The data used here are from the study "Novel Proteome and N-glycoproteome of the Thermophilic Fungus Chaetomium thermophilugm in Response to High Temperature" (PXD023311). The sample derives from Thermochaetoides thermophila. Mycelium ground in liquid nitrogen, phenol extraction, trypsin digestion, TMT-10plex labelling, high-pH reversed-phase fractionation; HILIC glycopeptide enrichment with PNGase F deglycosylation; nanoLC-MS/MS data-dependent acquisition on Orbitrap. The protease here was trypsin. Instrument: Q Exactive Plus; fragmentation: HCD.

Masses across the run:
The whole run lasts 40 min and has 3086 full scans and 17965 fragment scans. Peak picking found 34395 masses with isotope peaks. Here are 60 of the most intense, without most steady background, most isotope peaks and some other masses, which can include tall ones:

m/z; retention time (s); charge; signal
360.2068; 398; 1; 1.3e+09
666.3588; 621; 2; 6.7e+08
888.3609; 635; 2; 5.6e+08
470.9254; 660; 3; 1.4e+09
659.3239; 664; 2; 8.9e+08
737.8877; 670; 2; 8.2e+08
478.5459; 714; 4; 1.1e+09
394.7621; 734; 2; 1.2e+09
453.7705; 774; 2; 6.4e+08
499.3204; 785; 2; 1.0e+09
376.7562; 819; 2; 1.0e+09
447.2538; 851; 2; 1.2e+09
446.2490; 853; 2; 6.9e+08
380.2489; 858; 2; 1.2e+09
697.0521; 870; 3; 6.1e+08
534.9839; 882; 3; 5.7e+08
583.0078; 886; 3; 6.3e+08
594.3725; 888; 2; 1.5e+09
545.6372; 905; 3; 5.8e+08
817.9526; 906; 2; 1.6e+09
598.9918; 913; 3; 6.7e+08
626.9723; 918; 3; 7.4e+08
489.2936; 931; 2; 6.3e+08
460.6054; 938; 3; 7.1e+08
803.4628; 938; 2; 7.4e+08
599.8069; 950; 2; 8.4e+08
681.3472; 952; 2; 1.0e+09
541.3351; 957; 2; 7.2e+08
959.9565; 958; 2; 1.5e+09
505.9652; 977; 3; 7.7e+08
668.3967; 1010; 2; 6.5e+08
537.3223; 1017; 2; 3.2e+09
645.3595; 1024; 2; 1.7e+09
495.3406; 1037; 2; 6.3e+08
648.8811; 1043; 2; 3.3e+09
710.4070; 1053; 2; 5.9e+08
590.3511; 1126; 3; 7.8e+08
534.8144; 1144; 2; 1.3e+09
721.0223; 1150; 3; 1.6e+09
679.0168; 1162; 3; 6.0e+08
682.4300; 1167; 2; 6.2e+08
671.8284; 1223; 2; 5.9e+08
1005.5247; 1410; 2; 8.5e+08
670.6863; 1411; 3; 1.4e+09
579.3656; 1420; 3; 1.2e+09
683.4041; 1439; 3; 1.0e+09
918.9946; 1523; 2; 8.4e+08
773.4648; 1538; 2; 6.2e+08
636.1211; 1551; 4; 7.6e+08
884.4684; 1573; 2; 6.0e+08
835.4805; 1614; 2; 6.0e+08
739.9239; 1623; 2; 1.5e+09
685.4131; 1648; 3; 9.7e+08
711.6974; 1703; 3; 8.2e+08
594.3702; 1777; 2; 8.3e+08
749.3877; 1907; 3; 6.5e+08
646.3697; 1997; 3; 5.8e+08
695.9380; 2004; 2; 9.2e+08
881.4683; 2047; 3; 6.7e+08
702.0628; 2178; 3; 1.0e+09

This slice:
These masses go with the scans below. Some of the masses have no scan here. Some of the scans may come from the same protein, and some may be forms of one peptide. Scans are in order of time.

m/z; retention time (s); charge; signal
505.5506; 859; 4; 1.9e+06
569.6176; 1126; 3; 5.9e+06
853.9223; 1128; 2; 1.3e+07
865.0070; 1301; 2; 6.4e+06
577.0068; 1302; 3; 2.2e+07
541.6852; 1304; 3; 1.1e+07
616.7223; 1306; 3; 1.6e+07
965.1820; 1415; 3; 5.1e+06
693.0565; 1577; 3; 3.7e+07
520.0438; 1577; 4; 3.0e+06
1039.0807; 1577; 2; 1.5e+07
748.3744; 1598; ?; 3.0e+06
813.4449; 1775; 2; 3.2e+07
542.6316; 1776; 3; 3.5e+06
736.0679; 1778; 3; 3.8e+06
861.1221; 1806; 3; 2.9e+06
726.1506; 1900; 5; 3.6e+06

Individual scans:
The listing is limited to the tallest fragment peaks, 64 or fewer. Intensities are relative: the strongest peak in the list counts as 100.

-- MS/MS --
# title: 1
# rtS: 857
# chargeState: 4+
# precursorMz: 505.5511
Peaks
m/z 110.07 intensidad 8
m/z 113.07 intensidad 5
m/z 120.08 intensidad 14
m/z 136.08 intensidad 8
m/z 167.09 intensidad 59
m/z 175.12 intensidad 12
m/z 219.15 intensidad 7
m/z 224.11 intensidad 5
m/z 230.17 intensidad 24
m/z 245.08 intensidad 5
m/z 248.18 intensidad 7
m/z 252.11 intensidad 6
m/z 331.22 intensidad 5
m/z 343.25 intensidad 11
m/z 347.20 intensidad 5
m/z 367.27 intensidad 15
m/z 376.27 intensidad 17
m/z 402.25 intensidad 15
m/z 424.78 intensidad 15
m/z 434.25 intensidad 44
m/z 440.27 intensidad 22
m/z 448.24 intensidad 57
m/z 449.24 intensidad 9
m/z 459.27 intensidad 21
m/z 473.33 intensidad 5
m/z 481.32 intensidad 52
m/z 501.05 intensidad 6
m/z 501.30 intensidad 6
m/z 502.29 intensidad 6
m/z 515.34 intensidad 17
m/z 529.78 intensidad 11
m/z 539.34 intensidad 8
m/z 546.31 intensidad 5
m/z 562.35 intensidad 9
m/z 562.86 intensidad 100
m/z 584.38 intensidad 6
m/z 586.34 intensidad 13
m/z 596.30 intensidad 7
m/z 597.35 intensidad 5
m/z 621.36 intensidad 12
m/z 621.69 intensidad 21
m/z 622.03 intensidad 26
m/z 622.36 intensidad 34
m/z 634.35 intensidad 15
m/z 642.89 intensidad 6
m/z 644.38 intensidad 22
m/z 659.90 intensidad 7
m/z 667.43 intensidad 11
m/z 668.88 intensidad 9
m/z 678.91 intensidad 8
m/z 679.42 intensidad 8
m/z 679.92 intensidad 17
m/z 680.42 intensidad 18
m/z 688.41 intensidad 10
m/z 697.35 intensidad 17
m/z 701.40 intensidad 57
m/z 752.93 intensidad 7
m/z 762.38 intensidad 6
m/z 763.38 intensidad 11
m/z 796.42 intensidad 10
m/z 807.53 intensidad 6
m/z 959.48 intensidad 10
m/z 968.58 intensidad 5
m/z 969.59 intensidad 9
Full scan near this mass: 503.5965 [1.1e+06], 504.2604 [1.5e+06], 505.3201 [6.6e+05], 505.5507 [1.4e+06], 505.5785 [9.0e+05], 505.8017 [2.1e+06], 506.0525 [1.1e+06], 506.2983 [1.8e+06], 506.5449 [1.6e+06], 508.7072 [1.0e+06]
Annotation: 376.27: y(1) | 367.27: y(2)^2+ | 424.78: y(3)^2+ | 481.32: y(4)^2+ | 562.86: y(5)^2+ | 659.90: y(6)^2+ | 440.27: y(6)^3+ | 688.41: y(7)^2+ | 459.27: y(7)^3+ | 752.93: y(8)^2+ | 502.29: y(8)^3+ | 331.22: b(1) | 402.25: b(2) | 515.34: b(3) | 644.38: b(4) | 701.40: b(5) | 448.24: b(6)^2+ | 529.78: b(7)^2+ | 501.05: precursor-18^4+ | 501.30: precursor-17^4+ | 224.11: internal GH[+57.0215]-28 | 252.11: internal GH[+57.0215] | 110.07: immonium H | 136.08: immonium Y | 230.17: cleaved tag
Peptide: [+229.1629]-TAIEGH[+57.0215]YIDK[+229.1629]K[+229.1629] (prob. 90%)
From: 40S ribosomal protein S11-like protein (CTHT_0060290, G0SF00, Chaetomium thermophilum)

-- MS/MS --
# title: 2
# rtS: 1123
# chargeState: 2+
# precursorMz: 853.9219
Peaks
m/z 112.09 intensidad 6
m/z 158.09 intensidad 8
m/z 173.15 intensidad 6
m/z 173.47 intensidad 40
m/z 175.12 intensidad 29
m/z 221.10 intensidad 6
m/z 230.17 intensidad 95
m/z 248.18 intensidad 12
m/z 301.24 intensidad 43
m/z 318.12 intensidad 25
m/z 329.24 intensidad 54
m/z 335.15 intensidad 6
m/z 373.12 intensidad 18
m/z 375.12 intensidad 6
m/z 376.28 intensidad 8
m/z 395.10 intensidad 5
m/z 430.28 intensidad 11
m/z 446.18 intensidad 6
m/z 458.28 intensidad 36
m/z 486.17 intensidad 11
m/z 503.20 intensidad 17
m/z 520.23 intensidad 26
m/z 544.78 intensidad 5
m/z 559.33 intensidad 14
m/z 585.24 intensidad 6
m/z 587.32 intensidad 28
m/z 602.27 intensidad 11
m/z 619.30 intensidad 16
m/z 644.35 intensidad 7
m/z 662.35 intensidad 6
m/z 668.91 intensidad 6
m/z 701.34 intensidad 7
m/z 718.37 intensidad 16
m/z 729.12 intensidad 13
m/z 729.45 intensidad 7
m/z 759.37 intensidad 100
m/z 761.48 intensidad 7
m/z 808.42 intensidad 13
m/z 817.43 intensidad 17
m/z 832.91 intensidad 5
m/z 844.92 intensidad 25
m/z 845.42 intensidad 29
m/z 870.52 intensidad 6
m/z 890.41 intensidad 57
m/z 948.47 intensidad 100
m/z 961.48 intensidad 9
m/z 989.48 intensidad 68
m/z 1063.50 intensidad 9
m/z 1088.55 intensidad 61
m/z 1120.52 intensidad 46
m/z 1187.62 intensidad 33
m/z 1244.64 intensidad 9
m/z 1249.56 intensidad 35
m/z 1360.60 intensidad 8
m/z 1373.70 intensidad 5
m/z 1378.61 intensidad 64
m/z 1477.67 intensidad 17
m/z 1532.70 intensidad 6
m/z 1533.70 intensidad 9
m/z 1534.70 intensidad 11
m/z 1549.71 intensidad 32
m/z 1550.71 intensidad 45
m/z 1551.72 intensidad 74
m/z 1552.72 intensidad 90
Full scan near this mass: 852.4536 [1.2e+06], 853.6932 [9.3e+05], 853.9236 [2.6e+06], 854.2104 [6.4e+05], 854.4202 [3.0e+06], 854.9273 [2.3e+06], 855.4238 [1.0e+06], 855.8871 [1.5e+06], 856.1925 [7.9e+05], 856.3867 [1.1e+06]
Annotation: 175.12: y(1) | 335.15: y(2) | 520.23: y(4) | 619.30: y(5) | 718.37: y(6) | 817.43: y(7) | 948.47: y(8) | 1063.50: y(9) | 1120.52: y(10) | 1249.56: y(11) | 1378.61: y(12) | 329.24: b(1) | 458.28: b(2) | 587.32: b(3) | 644.35: b(4) | 759.37: b(5) | 890.41: b(6) | 989.48: b(7) | 1088.55: b(8) | 1187.62: b(9) | 1244.64: b(10) | 158.09: y(1)-17 | 318.12: y(2)-17 | 446.18: y(3)-17 | 503.20: y(4)-17 | 602.27: y(5)-17 | 701.34: y(6)-17 | 1360.60: y(12)-18 | 301.24: a(1) | 430.28: a(2) | 559.33: a(3) | 961.48: a(7) | 844.92: precursor-18^2+ | 845.42: precursor-17^2+ | 112.09: immonium R-17 | 230.17: cleaved tag
Peptide: [+229.1629]-VEEGDMVVVGQC[+57.0215]R (prob. 99%)
From: 40S ribosomal protein S11-like protein (CTHT_0060290, G0SF00, Chaetomium thermophilum)

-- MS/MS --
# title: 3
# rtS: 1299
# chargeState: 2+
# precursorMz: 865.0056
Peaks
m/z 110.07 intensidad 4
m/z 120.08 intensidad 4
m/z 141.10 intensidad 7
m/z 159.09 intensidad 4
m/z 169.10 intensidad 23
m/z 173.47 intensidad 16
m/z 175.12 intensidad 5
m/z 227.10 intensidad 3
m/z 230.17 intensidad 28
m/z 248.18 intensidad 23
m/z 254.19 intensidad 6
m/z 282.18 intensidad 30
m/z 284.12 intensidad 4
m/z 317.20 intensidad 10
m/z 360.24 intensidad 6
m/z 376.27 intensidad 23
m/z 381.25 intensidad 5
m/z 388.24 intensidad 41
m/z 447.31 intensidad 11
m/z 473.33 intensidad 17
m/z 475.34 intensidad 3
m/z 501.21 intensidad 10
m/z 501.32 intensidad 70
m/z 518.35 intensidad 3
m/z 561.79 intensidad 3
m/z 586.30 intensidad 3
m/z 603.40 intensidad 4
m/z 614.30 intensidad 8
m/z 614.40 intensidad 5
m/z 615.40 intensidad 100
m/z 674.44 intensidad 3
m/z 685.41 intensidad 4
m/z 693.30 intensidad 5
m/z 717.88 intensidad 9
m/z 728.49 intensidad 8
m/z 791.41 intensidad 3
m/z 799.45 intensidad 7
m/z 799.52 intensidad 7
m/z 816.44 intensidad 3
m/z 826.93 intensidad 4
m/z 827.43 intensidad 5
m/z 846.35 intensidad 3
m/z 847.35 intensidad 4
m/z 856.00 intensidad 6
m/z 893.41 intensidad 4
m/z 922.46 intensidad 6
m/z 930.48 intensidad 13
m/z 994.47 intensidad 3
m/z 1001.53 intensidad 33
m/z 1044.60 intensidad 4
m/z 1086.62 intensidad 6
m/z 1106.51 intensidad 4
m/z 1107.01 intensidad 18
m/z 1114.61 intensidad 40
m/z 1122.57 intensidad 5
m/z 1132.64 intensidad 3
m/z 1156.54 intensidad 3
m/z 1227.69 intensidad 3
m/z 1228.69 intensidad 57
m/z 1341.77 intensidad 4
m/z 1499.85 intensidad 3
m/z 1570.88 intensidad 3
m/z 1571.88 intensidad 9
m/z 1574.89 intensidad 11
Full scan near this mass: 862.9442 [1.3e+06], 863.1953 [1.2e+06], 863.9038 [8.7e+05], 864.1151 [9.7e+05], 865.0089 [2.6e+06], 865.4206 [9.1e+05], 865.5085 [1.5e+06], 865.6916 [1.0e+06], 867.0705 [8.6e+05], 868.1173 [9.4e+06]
Annotation: 376.27: y(1) | 447.31: y(2) | 518.35: y(3) | 615.40: y(4) | 728.49: y(5) | 799.52: y(6) | 1044.60: y(9) | 1228.69: y(11) | 1341.77: y(12) | 317.20: b(1) | 388.24: b(2) | 501.32: b(3) | 685.41: b(5) | 799.45: b(7) | 930.48: b(8) | 1001.53: b(9) | 1114.61: b(10) | 360.24: a(2) | 473.33: a(3) | 856.00: precursor-18^2+ | 141.10: internal PA-28 | 169.10: internal PA | 282.18: internal ALP | 501.21: internal PSGGMA | 230.17: cleaved tag
Peptide: [+229.1629]-SALPSGGMAIPAAK[+229.1629] (prob. 99%)
From: Arginine biosynthesis bifunctional protein ArgJ, mitochondrial (CTHT_0066530, G0SGJ3, Chaetomium thermophilum)

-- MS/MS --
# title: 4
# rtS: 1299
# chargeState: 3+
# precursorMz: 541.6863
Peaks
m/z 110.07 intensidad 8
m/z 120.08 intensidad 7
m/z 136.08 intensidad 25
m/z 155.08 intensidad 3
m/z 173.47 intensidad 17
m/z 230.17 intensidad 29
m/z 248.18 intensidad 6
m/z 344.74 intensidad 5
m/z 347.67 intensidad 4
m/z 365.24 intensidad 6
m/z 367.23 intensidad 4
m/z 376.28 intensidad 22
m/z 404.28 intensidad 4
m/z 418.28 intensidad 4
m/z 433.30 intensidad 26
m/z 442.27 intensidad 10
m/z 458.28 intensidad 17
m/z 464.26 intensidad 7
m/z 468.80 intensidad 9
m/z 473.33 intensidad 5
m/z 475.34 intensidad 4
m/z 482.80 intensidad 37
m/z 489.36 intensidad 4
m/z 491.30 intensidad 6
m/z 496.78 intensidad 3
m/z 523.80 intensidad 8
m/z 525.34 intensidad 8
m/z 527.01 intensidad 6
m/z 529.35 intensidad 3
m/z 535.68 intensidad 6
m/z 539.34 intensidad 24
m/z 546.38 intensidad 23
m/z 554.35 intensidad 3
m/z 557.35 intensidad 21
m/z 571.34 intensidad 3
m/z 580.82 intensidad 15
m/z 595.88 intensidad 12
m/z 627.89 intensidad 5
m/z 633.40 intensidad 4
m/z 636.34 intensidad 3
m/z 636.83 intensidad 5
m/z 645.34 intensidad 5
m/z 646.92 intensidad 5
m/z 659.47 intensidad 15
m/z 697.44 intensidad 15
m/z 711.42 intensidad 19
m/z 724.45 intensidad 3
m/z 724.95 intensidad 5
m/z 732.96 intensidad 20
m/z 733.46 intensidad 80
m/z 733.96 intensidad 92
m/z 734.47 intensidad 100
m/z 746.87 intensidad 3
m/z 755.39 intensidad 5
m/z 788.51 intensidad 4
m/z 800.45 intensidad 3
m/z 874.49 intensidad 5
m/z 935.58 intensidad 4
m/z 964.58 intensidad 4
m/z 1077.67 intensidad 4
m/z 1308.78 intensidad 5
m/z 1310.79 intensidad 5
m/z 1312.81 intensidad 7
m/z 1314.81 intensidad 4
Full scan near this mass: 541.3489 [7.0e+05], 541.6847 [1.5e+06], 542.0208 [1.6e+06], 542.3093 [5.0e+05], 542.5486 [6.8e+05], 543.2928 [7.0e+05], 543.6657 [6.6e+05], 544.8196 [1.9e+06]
Annotation: 376.28: y(1) | 433.30: y(2) | 546.38: y(3) | 659.47: y(4) | 788.51: y(5) | 935.58: y(6) | 646.92: y(7)^2+ | 344.74: b(2)^2+ | 418.28: b(3)^2+ | 964.58: b(4) | 482.80: b(4)^2+ | 1077.67: b(5) | 539.34: b(5)^2+ | 595.88: b(6)^2+ | 529.35: y(3)-17 | 535.68: precursor-18^3+ | 120.08: immonium F | 230.17: cleaved tag
Peptide: [+229.1629]-TK[+229.1629]FEIIGK[+229.1629] (prob. 99%)
From: Putative oxysterol-binding protein (CTHT_0014900, G0S1U9, Chaetomium thermophilum)

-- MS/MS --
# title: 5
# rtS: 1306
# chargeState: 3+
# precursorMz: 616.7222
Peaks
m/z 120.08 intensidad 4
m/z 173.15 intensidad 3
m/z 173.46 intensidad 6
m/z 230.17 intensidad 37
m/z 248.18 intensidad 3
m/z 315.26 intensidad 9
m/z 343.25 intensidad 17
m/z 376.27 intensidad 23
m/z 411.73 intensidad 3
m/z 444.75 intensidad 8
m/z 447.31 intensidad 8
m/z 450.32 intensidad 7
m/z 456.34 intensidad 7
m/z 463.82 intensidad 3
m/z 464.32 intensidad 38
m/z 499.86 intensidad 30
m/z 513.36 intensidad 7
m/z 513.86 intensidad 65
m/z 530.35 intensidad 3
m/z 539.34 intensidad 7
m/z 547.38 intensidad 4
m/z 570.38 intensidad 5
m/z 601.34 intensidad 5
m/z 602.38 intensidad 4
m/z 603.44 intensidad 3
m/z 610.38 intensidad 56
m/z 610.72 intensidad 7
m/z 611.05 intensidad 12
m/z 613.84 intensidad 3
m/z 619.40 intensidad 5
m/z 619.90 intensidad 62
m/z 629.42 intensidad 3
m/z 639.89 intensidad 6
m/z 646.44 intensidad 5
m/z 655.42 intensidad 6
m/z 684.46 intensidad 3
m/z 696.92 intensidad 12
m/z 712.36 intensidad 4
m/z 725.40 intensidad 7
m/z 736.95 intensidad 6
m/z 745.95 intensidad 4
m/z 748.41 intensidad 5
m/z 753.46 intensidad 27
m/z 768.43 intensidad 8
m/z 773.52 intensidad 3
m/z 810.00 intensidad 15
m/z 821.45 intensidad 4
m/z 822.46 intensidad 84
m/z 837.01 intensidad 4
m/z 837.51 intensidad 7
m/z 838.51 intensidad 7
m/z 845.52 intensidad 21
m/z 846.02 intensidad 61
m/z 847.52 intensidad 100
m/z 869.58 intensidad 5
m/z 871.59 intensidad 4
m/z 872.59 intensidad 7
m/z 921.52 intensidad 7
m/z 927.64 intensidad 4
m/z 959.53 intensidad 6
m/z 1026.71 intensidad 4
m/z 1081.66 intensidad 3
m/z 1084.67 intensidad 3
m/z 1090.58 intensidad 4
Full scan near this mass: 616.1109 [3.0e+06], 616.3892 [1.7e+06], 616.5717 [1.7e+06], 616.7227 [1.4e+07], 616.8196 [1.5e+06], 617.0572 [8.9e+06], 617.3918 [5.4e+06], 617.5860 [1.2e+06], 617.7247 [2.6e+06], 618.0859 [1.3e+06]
Annotation: 376.27: y(1) | 539.34: y(2) | 610.38: y(3) | 725.40: y(4) | 822.46: y(5) | 411.73: y(5)^2+ | 921.52: y(6) | 639.89: y(7)^2+ | 696.92: y(8)^2+ | 753.46: y(9)^2+ | 343.25: b(1) | 456.34: b(2) | 570.38: b(3) | 927.64: b(4) | 464.32: b(4)^2+ | 1026.71: b(5) | 513.86: b(5)^2+ | 619.90: b(7)^2+ | 655.42: b(8)^2+ | 736.95: b(9)^2+ | 315.26: a(1) | 610.72: precursor-18^3+ | 611.05: precursor-17^3+ | 684.46: internal LNK[+229.1629]V | 230.17: cleaved tag
Peptide: [+229.1629]-ILNK[+229.1629]VPDAYK[+229.1629] (prob. 99%)
From: Arginine biosynthesis bifunctional protein ArgJ, mitochondrial (CTHT_0066530, G0SGJ3, Chaetomium thermophilum)

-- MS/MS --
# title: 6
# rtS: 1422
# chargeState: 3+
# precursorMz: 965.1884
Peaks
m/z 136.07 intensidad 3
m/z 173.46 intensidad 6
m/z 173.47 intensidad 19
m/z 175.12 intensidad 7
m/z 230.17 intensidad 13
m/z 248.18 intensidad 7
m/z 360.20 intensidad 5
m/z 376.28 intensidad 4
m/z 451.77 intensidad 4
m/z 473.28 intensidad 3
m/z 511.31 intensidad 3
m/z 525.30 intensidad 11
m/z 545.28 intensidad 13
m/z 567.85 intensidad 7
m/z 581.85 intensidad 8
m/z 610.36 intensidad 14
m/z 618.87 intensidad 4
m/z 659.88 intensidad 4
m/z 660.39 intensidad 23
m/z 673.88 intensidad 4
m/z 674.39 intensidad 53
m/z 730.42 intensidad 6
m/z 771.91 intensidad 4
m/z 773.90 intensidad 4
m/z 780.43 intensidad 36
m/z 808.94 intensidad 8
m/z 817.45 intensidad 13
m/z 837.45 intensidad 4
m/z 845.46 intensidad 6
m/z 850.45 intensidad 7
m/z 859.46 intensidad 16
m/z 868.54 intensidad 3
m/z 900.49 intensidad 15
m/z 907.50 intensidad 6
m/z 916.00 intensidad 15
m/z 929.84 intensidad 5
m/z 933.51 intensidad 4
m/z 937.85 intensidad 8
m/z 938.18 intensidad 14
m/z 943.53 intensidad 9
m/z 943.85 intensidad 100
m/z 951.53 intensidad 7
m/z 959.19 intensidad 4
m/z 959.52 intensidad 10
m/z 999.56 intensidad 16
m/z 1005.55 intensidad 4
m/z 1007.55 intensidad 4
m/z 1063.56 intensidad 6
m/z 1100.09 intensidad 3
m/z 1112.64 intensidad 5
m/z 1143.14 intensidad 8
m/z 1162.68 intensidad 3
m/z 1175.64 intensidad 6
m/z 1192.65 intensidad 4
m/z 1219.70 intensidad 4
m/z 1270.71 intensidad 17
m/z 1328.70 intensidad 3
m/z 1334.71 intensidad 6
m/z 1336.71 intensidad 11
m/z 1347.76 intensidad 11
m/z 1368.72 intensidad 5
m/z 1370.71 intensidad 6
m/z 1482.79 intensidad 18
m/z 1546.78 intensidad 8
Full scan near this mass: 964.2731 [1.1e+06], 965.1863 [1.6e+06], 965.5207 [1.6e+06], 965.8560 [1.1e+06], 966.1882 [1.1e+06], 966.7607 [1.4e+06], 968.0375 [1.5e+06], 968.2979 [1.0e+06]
Annotation: 175.12: y(1) | 360.20: y(3) | 473.28: y(4) | 730.42: y(7) | 817.45: y(8) | 1063.56: y(10) | 1334.71: y(13) | 1546.78: y(15) | 773.90: y(15)^2+ | 545.28: b(3) | 451.77: b(4)^2+ | 525.30: b(5)^2+ | 1162.68: b(6) | 581.85: b(6)^2+ | 1219.70: b(7) | 610.36: b(7)^2+ | 1347.76: b(8) | 674.39: b(8)^2+ | 780.43: b(10)^2+ | 808.94: b(11)^2+ | 859.46: b(12)^2+ | 916.00: b(13)^2+ | 900.49: y(9)-64 | 999.56: y(10)-64 | 1112.64: y(11)-64 | 1270.71: y(13)-64 | 1482.79: y(15)-64 | 771.91: b(10)-17^2+ | 850.45: b(12)-18^2+ | 907.50: b(13)-17^2+ | 943.85: precursor-64^3+ | 959.19: precursor-18^3+ | 959.52: precursor-17^3+ | 230.17: cleaved tag
Peptide: [+229.1629]-EADK[+229.1629]FLGQPDGTIVM[+15.9949]STGVIGQR (prob. 99%)
From: Arginine biosynthesis bifunctional protein ArgJ, mitochondrial (CTHT_0066530, G0SGJ3, Chaetomium thermophilum)

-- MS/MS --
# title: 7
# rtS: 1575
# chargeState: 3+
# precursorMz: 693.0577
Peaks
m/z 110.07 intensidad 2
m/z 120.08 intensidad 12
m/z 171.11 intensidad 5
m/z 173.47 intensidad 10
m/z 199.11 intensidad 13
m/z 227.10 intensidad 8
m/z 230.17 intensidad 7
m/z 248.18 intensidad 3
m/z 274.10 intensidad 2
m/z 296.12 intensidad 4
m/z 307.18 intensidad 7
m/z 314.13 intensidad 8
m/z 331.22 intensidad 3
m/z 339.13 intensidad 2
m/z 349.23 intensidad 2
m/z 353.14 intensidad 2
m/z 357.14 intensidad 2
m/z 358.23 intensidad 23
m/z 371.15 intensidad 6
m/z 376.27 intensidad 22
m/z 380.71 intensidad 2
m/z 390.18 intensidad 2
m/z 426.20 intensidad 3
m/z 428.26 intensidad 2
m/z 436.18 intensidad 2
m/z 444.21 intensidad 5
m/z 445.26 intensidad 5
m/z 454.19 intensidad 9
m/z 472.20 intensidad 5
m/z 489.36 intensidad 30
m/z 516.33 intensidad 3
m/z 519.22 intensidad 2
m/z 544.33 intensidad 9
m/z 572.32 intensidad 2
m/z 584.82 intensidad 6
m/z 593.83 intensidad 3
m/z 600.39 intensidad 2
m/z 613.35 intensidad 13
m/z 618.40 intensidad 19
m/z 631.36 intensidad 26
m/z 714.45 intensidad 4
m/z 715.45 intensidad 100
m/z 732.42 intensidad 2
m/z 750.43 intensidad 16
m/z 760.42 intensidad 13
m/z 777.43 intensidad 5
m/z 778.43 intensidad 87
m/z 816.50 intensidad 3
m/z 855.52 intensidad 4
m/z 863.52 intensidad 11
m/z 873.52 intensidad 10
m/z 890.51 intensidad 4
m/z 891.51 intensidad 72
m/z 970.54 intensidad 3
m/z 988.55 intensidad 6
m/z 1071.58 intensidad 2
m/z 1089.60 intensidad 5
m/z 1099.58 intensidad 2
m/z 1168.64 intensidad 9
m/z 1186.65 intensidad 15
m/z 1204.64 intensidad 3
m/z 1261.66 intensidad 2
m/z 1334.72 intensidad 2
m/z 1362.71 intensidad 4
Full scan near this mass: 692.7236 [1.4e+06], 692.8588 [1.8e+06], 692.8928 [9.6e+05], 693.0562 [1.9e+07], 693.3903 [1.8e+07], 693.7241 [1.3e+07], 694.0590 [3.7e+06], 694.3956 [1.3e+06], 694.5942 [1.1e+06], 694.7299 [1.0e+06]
Annotation: 376.27: y(1) | 489.36: y(2) | 618.40: y(3) | 715.45: y(4) | 358.23: y(4)^2+ | 816.50: y(5) | 873.52: y(6) | 1186.65: y(9) | 593.83: y(9)^2+ | 331.22: b(1) | 445.26: b(2) | 544.33: b(3) | 631.36: b(4) | 778.43: b(5) | 891.51: b(6) | 1089.60: b(8) | 1204.64: b(9) | 1261.66: b(10) | 1362.71: b(11) | 600.39: y(3)-18 | 349.23: y(4)-18^2+ | 855.52: y(6)-18 | 428.26: y(6)-18^2+ | 1168.64: y(9)-18 | 584.82: y(9)-18^2+ | 613.35: b(4)-18 | 760.42: b(5)-18 | 516.33: a(3) | 750.43: a(5) | 863.52: a(6) | 1334.72: a(11) | 171.11: internal PT-28 | 199.11: internal PT | 227.10: internal PE | 274.10: internal TDG | 296.12: internal PTD-18 | 314.13: internal PTD | 371.15: internal PTDG | 472.20: internal PTDGT | 120.08: immonium F | 230.17: cleaved tag
Peptide: [+229.1629]-TNVSFIPTDGTPELK[+229.1629] (prob. 99%)
From: Arginine biosynthesis bifunctional protein ArgJ, mitochondrial (CTHT_0066530, G0SGJ3, Chaetomium thermophilum)

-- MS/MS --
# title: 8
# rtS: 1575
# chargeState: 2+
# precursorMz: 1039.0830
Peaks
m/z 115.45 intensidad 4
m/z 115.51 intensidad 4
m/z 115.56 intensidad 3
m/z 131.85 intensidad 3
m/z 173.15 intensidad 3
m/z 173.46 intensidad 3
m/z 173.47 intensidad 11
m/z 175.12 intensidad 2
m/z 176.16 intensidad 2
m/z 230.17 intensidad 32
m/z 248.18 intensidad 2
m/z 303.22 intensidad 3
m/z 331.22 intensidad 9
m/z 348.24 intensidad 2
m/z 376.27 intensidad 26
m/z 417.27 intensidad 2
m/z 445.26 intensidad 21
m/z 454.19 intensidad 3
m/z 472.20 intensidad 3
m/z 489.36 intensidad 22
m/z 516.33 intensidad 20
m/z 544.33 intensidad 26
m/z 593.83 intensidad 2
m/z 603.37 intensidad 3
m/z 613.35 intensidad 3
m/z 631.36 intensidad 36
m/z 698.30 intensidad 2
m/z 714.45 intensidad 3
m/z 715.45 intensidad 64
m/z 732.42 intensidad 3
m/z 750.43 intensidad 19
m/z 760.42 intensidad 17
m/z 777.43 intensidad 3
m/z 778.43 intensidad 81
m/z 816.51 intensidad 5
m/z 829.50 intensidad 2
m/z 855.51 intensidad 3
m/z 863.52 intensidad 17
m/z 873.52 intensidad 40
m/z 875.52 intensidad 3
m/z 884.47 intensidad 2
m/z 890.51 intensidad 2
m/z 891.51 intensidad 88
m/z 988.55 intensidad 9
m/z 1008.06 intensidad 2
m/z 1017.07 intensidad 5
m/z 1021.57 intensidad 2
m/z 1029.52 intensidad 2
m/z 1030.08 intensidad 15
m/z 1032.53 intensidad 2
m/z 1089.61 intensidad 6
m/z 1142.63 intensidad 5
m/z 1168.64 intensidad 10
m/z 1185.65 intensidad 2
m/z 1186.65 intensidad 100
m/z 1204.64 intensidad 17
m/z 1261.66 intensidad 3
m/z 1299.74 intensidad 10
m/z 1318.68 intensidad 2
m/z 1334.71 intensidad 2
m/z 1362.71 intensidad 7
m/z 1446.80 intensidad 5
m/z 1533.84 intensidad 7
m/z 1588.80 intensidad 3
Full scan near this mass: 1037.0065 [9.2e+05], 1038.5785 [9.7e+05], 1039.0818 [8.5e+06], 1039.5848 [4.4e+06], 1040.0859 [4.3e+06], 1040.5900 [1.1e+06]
Same neutral mass as scan 7, in a different charge state and at about the same time. Shared peaks include scan 7's b(11), y(1), y(2), y(4), y(5), y(6), y(9) and y(9)^2+.
Annotation: 376.27: y(1) | 489.36: y(2) | 715.45: y(4) | 816.51: y(5) | 873.52: y(6) | 1186.65: y(9) | 593.83: y(9)^2+ | 1299.74: y(10) | 1446.80: y(11) | 1533.84: y(12) | 331.22: b(1) | 445.26: b(2) | 544.33: b(3) | 631.36: b(4) | 778.43: b(5) | 891.51: b(6) | 1089.61: b(8) | 1204.64: b(9) | 1261.66: b(10) | 1362.71: b(11) | 1588.80: b(13) | 855.51: y(6)-18 | 1168.64: y(9)-18 | 613.35: b(4)-18 | 760.42: b(5)-18 | 303.22: a(1) | 417.27: a(2) | 516.33: a(3) | 603.37: a(4) | 750.43: a(5) | 863.52: a(6) | 1334.71: a(11) | 1030.08: precursor-18^2+ | 472.20: internal PTDGT | 230.17: cleaved tag
Peptide: [+229.1629]-TNVSFIPTDGTPELK[+229.1629] (prob. 99%)
From: Arginine biosynthesis bifunctional protein ArgJ, mitochondrial (CTHT_0066530, G0SGJ3, Chaetomium thermophilum)

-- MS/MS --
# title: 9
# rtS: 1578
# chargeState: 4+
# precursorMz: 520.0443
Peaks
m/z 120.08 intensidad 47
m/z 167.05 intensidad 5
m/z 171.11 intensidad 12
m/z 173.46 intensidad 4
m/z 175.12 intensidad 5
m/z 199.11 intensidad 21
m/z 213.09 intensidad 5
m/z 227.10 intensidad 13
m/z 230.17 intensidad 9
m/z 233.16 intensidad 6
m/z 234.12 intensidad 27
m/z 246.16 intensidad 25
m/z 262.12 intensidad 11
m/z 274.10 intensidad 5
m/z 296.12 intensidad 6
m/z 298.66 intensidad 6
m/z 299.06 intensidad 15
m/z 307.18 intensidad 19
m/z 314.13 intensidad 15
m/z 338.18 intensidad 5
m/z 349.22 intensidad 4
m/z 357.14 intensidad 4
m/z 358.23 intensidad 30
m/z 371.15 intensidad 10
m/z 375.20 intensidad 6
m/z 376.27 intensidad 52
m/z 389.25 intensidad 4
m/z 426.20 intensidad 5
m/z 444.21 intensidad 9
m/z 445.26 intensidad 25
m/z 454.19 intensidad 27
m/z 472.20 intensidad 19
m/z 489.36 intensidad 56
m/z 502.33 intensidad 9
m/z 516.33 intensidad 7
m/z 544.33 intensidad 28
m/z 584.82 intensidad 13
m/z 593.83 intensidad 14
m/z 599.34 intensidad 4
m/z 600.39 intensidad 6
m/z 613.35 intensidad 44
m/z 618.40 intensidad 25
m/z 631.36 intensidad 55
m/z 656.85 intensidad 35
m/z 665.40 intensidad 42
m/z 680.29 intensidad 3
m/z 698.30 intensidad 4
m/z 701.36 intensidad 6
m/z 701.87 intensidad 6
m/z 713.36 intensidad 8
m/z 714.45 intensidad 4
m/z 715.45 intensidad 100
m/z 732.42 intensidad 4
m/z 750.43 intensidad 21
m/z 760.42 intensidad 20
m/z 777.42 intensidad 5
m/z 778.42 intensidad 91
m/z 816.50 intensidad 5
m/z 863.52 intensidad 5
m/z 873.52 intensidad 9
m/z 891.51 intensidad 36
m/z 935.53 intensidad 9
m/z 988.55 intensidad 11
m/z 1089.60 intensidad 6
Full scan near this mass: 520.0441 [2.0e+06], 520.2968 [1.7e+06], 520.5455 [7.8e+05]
The same neutral mass as scan 7, at another charge and at about the same time. Recurring here: that scan's y(1), y(2), y(3), y(4), y(4)^2+, y(5), y(6) and y(9)^2+.
Annotation: 376.27: y(1) | 489.36: y(2) | 618.40: y(3) | 715.45: y(4) | 358.23: y(4)^2+ | 816.50: y(5) | 873.52: y(6) | 593.83: y(9)^2+ | 445.26: b(2) | 544.33: b(3) | 631.36: b(4) | 778.42: b(5) | 891.51: b(6) | 600.39: y(3)-18 | 349.22: y(4)-18^2+ | 584.82: y(9)-18^2+ | 613.35: b(4)-18 | 760.42: b(5)-18 | 516.33: a(3) | 750.43: a(5) | 863.52: a(6) | 171.11: internal PT-28 | 199.11: internal PT | 227.10: internal PE | 274.10: internal TDG | 296.12: internal PTD-18 | 314.13: internal PTD | 371.15: internal PTDG | 472.20: internal PTDGT | 120.08: immonium F | 230.17: cleaved tag
Peptide: [+229.1629]-TNVSFIPTDGTPELK[+229.1629] (prob. 99%)
From: Arginine biosynthesis bifunctional protein ArgJ, mitochondrial (CTHT_0066530, G0SGJ3, Chaetomium thermophilum)

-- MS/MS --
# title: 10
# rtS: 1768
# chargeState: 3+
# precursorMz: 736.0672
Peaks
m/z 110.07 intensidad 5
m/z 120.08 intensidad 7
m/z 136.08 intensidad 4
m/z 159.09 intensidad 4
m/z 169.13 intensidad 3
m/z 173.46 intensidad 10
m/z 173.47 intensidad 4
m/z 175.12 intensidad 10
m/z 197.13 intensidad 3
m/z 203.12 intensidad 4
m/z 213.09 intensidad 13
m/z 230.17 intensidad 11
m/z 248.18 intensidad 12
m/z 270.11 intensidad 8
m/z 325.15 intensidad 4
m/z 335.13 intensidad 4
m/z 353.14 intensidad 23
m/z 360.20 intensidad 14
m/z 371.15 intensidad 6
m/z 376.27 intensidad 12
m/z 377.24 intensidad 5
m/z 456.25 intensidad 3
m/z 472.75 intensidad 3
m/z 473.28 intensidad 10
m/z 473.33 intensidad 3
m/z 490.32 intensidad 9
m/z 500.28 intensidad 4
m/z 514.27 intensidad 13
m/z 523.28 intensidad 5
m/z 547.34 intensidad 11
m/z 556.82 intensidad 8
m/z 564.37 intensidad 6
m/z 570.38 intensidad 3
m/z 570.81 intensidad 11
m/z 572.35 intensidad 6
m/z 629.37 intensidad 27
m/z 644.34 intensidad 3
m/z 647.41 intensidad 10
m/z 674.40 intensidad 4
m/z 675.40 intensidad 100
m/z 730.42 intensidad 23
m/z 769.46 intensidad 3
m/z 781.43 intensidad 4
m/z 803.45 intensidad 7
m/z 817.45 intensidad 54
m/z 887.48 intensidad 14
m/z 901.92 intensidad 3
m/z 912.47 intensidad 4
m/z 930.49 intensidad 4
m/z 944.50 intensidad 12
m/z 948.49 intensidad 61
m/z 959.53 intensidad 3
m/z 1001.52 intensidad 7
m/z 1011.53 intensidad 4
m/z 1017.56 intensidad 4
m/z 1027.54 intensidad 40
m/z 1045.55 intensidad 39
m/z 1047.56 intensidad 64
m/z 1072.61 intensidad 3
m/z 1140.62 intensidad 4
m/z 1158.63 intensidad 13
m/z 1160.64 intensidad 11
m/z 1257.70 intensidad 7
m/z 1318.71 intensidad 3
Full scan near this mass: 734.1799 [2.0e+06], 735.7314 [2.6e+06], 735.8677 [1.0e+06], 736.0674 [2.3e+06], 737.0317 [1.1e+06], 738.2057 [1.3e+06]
Annotation: 175.12: y(1) | 360.20: y(3) | 473.28: y(4) | 572.35: y(5) | 629.37: y(6) | 730.42: y(7) | 817.45: y(8) | 948.49: y(9) | 1047.56: y(10) | 1160.64: y(11) | 1318.71: y(13) | 377.24: b(1) | 490.32: b(2) | 547.34: b(3) | 675.40: b(4) | 887.48: b(6) | 944.50: b(7) | 1045.55: b(8) | 1158.63: b(9) | 1257.70: b(10) | 456.25: y(4)-17 | 930.49: y(9)-18 | 1027.54: b(8)-18 | 1140.62: b(9)-18 | 647.41: a(4) | 1017.56: a(8) | 213.09: internal PD | 270.11: internal PDG | 371.15: internal PDGT | 120.08: immonium F | 230.17: cleaved tag
Peptide: [+229.1629]-FLGQPDGTIVMSTGVIGQR selected as M+1 (prob. 99%)
From: Arginine biosynthesis bifunctional protein ArgJ, mitochondrial (CTHT_0066530, G0SGJ3, Chaetomium thermophilum)

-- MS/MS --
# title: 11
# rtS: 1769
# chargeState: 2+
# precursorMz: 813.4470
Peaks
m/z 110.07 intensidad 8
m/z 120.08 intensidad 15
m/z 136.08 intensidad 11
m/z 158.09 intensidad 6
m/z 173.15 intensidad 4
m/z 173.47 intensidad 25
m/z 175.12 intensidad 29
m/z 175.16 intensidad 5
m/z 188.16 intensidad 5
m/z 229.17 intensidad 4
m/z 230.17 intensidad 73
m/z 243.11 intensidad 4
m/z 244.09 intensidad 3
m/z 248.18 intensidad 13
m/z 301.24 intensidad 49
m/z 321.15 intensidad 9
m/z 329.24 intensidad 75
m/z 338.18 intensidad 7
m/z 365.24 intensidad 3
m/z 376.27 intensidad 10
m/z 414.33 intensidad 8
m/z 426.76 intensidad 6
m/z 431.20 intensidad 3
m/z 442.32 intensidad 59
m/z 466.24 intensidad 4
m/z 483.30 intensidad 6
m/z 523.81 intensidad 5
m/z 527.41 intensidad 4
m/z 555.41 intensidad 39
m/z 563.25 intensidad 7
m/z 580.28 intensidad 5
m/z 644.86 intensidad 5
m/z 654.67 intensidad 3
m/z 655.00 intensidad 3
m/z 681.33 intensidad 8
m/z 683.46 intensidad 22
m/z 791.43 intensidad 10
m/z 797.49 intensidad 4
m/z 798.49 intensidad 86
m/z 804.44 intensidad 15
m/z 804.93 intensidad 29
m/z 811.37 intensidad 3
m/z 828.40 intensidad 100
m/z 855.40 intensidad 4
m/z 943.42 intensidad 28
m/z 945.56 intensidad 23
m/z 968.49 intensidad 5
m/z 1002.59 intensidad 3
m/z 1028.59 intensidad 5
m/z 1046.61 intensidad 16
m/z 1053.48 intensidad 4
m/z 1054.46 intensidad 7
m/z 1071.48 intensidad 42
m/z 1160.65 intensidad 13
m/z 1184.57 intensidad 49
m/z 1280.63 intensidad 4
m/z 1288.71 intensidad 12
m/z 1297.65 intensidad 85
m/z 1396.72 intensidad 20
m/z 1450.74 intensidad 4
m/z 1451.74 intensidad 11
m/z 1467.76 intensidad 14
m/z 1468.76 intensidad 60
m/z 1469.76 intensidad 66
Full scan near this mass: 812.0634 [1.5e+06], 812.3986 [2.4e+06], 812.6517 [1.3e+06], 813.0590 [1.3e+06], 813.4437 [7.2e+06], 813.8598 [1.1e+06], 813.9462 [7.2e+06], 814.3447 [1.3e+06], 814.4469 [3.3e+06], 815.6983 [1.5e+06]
Annotation: 175.12: y(1) | 338.18: y(2) | 466.24: y(3) | 580.28: y(4) | 681.33: y(5) | 828.40: y(6) | 943.42: y(7) | 1071.48: y(8) | 1184.57: y(9) | 1297.65: y(10) | 329.24: b(1) | 442.32: b(2) | 555.41: b(3) | 683.46: b(4) | 798.49: b(5) | 945.56: b(6) | 1046.61: b(7) | 1160.65: b(8) | 1288.71: b(9) | 158.09: y(1)-17 | 321.15: y(2)-17 | 563.25: y(4)-17 | 811.37: y(6)-17 | 1053.48: y(8)-18 | 1054.46: y(8)-17 | 1280.63: y(10)-17 | 1028.59: b(7)-18 | 301.24: a(1) | 414.33: a(2) | 527.41: a(3) | 804.44: precursor-18^2+ | 804.93: precursor-17^2+ | 243.11: internal NQ | 244.09: internal QD | 120.08: immonium F | 136.08: immonium Y | 230.17: cleaved tag
Peptide: [+229.1629]-VLLQDFTNQYR (prob. 99%)
From: Putative mRNA transport regulator (Mtr10) protein (CTHT_0038270, G0S8J1, Chaetomium thermophilum)

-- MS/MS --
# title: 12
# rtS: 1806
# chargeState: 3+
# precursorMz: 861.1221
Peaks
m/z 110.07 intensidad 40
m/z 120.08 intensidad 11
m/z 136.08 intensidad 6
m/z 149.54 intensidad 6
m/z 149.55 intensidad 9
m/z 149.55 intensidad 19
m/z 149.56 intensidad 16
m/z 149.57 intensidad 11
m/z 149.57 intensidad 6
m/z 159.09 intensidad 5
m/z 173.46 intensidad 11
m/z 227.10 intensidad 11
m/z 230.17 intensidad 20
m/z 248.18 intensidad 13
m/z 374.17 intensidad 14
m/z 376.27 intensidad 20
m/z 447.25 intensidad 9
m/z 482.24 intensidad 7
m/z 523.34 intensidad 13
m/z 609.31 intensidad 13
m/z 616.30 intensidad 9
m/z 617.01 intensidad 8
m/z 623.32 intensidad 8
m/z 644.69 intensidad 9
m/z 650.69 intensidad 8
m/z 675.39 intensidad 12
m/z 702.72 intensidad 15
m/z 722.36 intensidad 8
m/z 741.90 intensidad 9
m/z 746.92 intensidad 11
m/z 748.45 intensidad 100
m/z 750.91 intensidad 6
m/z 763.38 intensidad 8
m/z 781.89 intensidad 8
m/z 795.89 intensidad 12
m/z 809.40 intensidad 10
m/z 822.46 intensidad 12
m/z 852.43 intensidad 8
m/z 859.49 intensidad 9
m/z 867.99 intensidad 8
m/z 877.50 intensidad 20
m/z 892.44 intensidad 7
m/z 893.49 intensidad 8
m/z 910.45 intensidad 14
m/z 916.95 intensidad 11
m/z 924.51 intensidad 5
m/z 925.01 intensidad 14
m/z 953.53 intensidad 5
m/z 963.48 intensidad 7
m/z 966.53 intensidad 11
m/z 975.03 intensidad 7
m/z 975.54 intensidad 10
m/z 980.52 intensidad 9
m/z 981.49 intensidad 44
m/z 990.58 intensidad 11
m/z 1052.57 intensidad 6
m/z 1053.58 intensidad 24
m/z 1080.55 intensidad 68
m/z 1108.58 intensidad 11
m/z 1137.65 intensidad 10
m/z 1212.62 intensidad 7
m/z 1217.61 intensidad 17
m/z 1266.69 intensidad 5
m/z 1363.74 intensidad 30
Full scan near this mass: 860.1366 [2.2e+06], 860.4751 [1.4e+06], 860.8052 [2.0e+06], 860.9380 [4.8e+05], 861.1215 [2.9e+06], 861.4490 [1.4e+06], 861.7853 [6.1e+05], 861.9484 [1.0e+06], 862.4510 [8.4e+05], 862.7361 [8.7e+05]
Annotation: 376.27: y(1) | 523.34: y(2) | 748.45: y(4) | 877.50: y(5) | 990.58: y(6) | 1137.65: y(7) | 1266.69: y(8) | 1363.74: y(9) | 750.91: y(10)^2+ | 623.32: b(3) | 809.40: b(4) | 910.45: b(5) | 981.49: b(6) | 1080.55: b(7) | 1217.61: b(8) | 609.31: b(8)^2+ | 722.36: b(10)^2+ | 795.89: b(11)^2+ | 852.43: b(12)^2+ | 916.95: b(13)^2+ | 859.49: y(5)-18 | 741.90: y(10)-18^2+ | 892.44: b(5)-18 | 963.48: b(6)-18 | 227.10: internal PE | 374.17: internal PEF | 616.30: internal PEFLE | 110.07: immonium H | 120.08: immonium F | 136.08: immonium Y | 159.09: immonium W | 230.17: cleaved tag
Peptide: [+229.1629]-YTEWTAVHPEFLEPQFK[+229.1629] selected as M+1 (prob. 99%)
From: Putative mRNA transport regulator (Mtr10) protein (CTHT_0038270, G0S8J1, Chaetomium thermophilum)

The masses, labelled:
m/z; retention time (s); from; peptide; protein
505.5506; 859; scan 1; [+229.1629]-TAIEGH[+57.0215]YIDK[+229.1629]K[+229.1629]; 40S ribosomal protein S11-like protein (G0SF00)
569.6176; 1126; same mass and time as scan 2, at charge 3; [+229.1629]-VEEGDMVVVGQC[+57.0215]R; 40S ribosomal protein S11-like protein (G0SF00)
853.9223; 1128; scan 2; [+229.1629]-VEEGDMVVVGQC[+57.0215]R; 40S ribosomal protein S11-like protein (G0SF00)
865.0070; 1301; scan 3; [+229.1629]-SALPSGGMAIPAAK[+229.1629]; Arginine biosynthesis bifunctional protein ArgJ, mitochondrial (G0SGJ3)
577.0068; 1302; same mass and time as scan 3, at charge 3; [+229.1629]-SALPSGGMAIPAAK[+229.1629]; Arginine biosynthesis bifunctional protein ArgJ, mitochondrial (G0SGJ3)
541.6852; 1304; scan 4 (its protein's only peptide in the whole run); [+229.1629]-TK[+229.1629]FEIIGK[+229.1629]; Putative oxysterol-binding protein (G0S1U9) (rests on one peptide)
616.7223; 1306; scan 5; [+229.1629]-ILNK[+229.1629]VPDAYK[+229.1629]; Arginine biosynthesis bifunctional protein ArgJ, mitochondrial (G0SGJ3)
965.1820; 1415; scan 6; [+229.1629]-EADK[+229.1629]FLGQPDGTIVM[+15.9949]STGVIGQR; Arginine biosynthesis bifunctional protein ArgJ, mitochondrial (G0SGJ3)
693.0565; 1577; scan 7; [+229.1629]-TNVSFIPTDGTPELK[+229.1629]; Arginine biosynthesis bifunctional protein ArgJ, mitochondrial (G0SGJ3)
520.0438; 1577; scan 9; [+229.1629]-TNVSFIPTDGTPELK[+229.1629]; Arginine biosynthesis bifunctional protein ArgJ, mitochondrial (G0SGJ3)
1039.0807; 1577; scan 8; [+229.1629]-TNVSFIPTDGTPELK[+229.1629]; Arginine biosynthesis bifunctional protein ArgJ, mitochondrial (G0SGJ3)
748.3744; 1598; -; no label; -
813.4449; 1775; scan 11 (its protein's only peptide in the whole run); [+229.1629]-VLLQDFTNQYR; Putative mRNA transport regulator (Mtr10) protein (G0S8J1) (rests on one peptide)
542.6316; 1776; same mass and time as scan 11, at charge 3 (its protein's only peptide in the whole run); [+229.1629]-VLLQDFTNQYR; Putative mRNA transport regulator (Mtr10) protein (G0S8J1) (rests on one peptide)
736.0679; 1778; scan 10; [+229.1629]-FLGQPDGTIVMSTGVIGQR selected as M+1; Arginine biosynthesis bifunctional protein ArgJ, mitochondrial (G0SGJ3)
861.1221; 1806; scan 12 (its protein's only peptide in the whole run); [+229.1629]-YTEWTAVHPEFLEPQFK[+229.1629] selected as M+1; Putative mRNA transport regulator (Mtr10) protein (G0S8J1) (rests on one peptide)
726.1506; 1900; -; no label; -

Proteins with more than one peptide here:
- Scans 1 and 2: 2 peptides of 40S ribosomal protein S11-like protein (CTHT_0060290, G0SF00, Chaetomium thermophilum). These scans cover residues 52-62 and 122-134 of its 161 residues.
- Scans 3, 5, 6, 7, 8, 9 and 10: 5 peptides of Arginine biosynthesis bifunctional protein ArgJ, mitochondrial (CTHT_0066530, G0SGJ3, Chaetomium thermophilum). These scans cover residues 50-63, 164-186, 192-201 and 418-432 of its 803 residues.
- Scans 11 and 12: 2 peptides of Putative mRNA transport regulator (Mtr10) protein (CTHT_0038270, G0S8J1, Chaetomium thermophilum). These scans cover residues 504-520 and 922-932 of its 954 residues.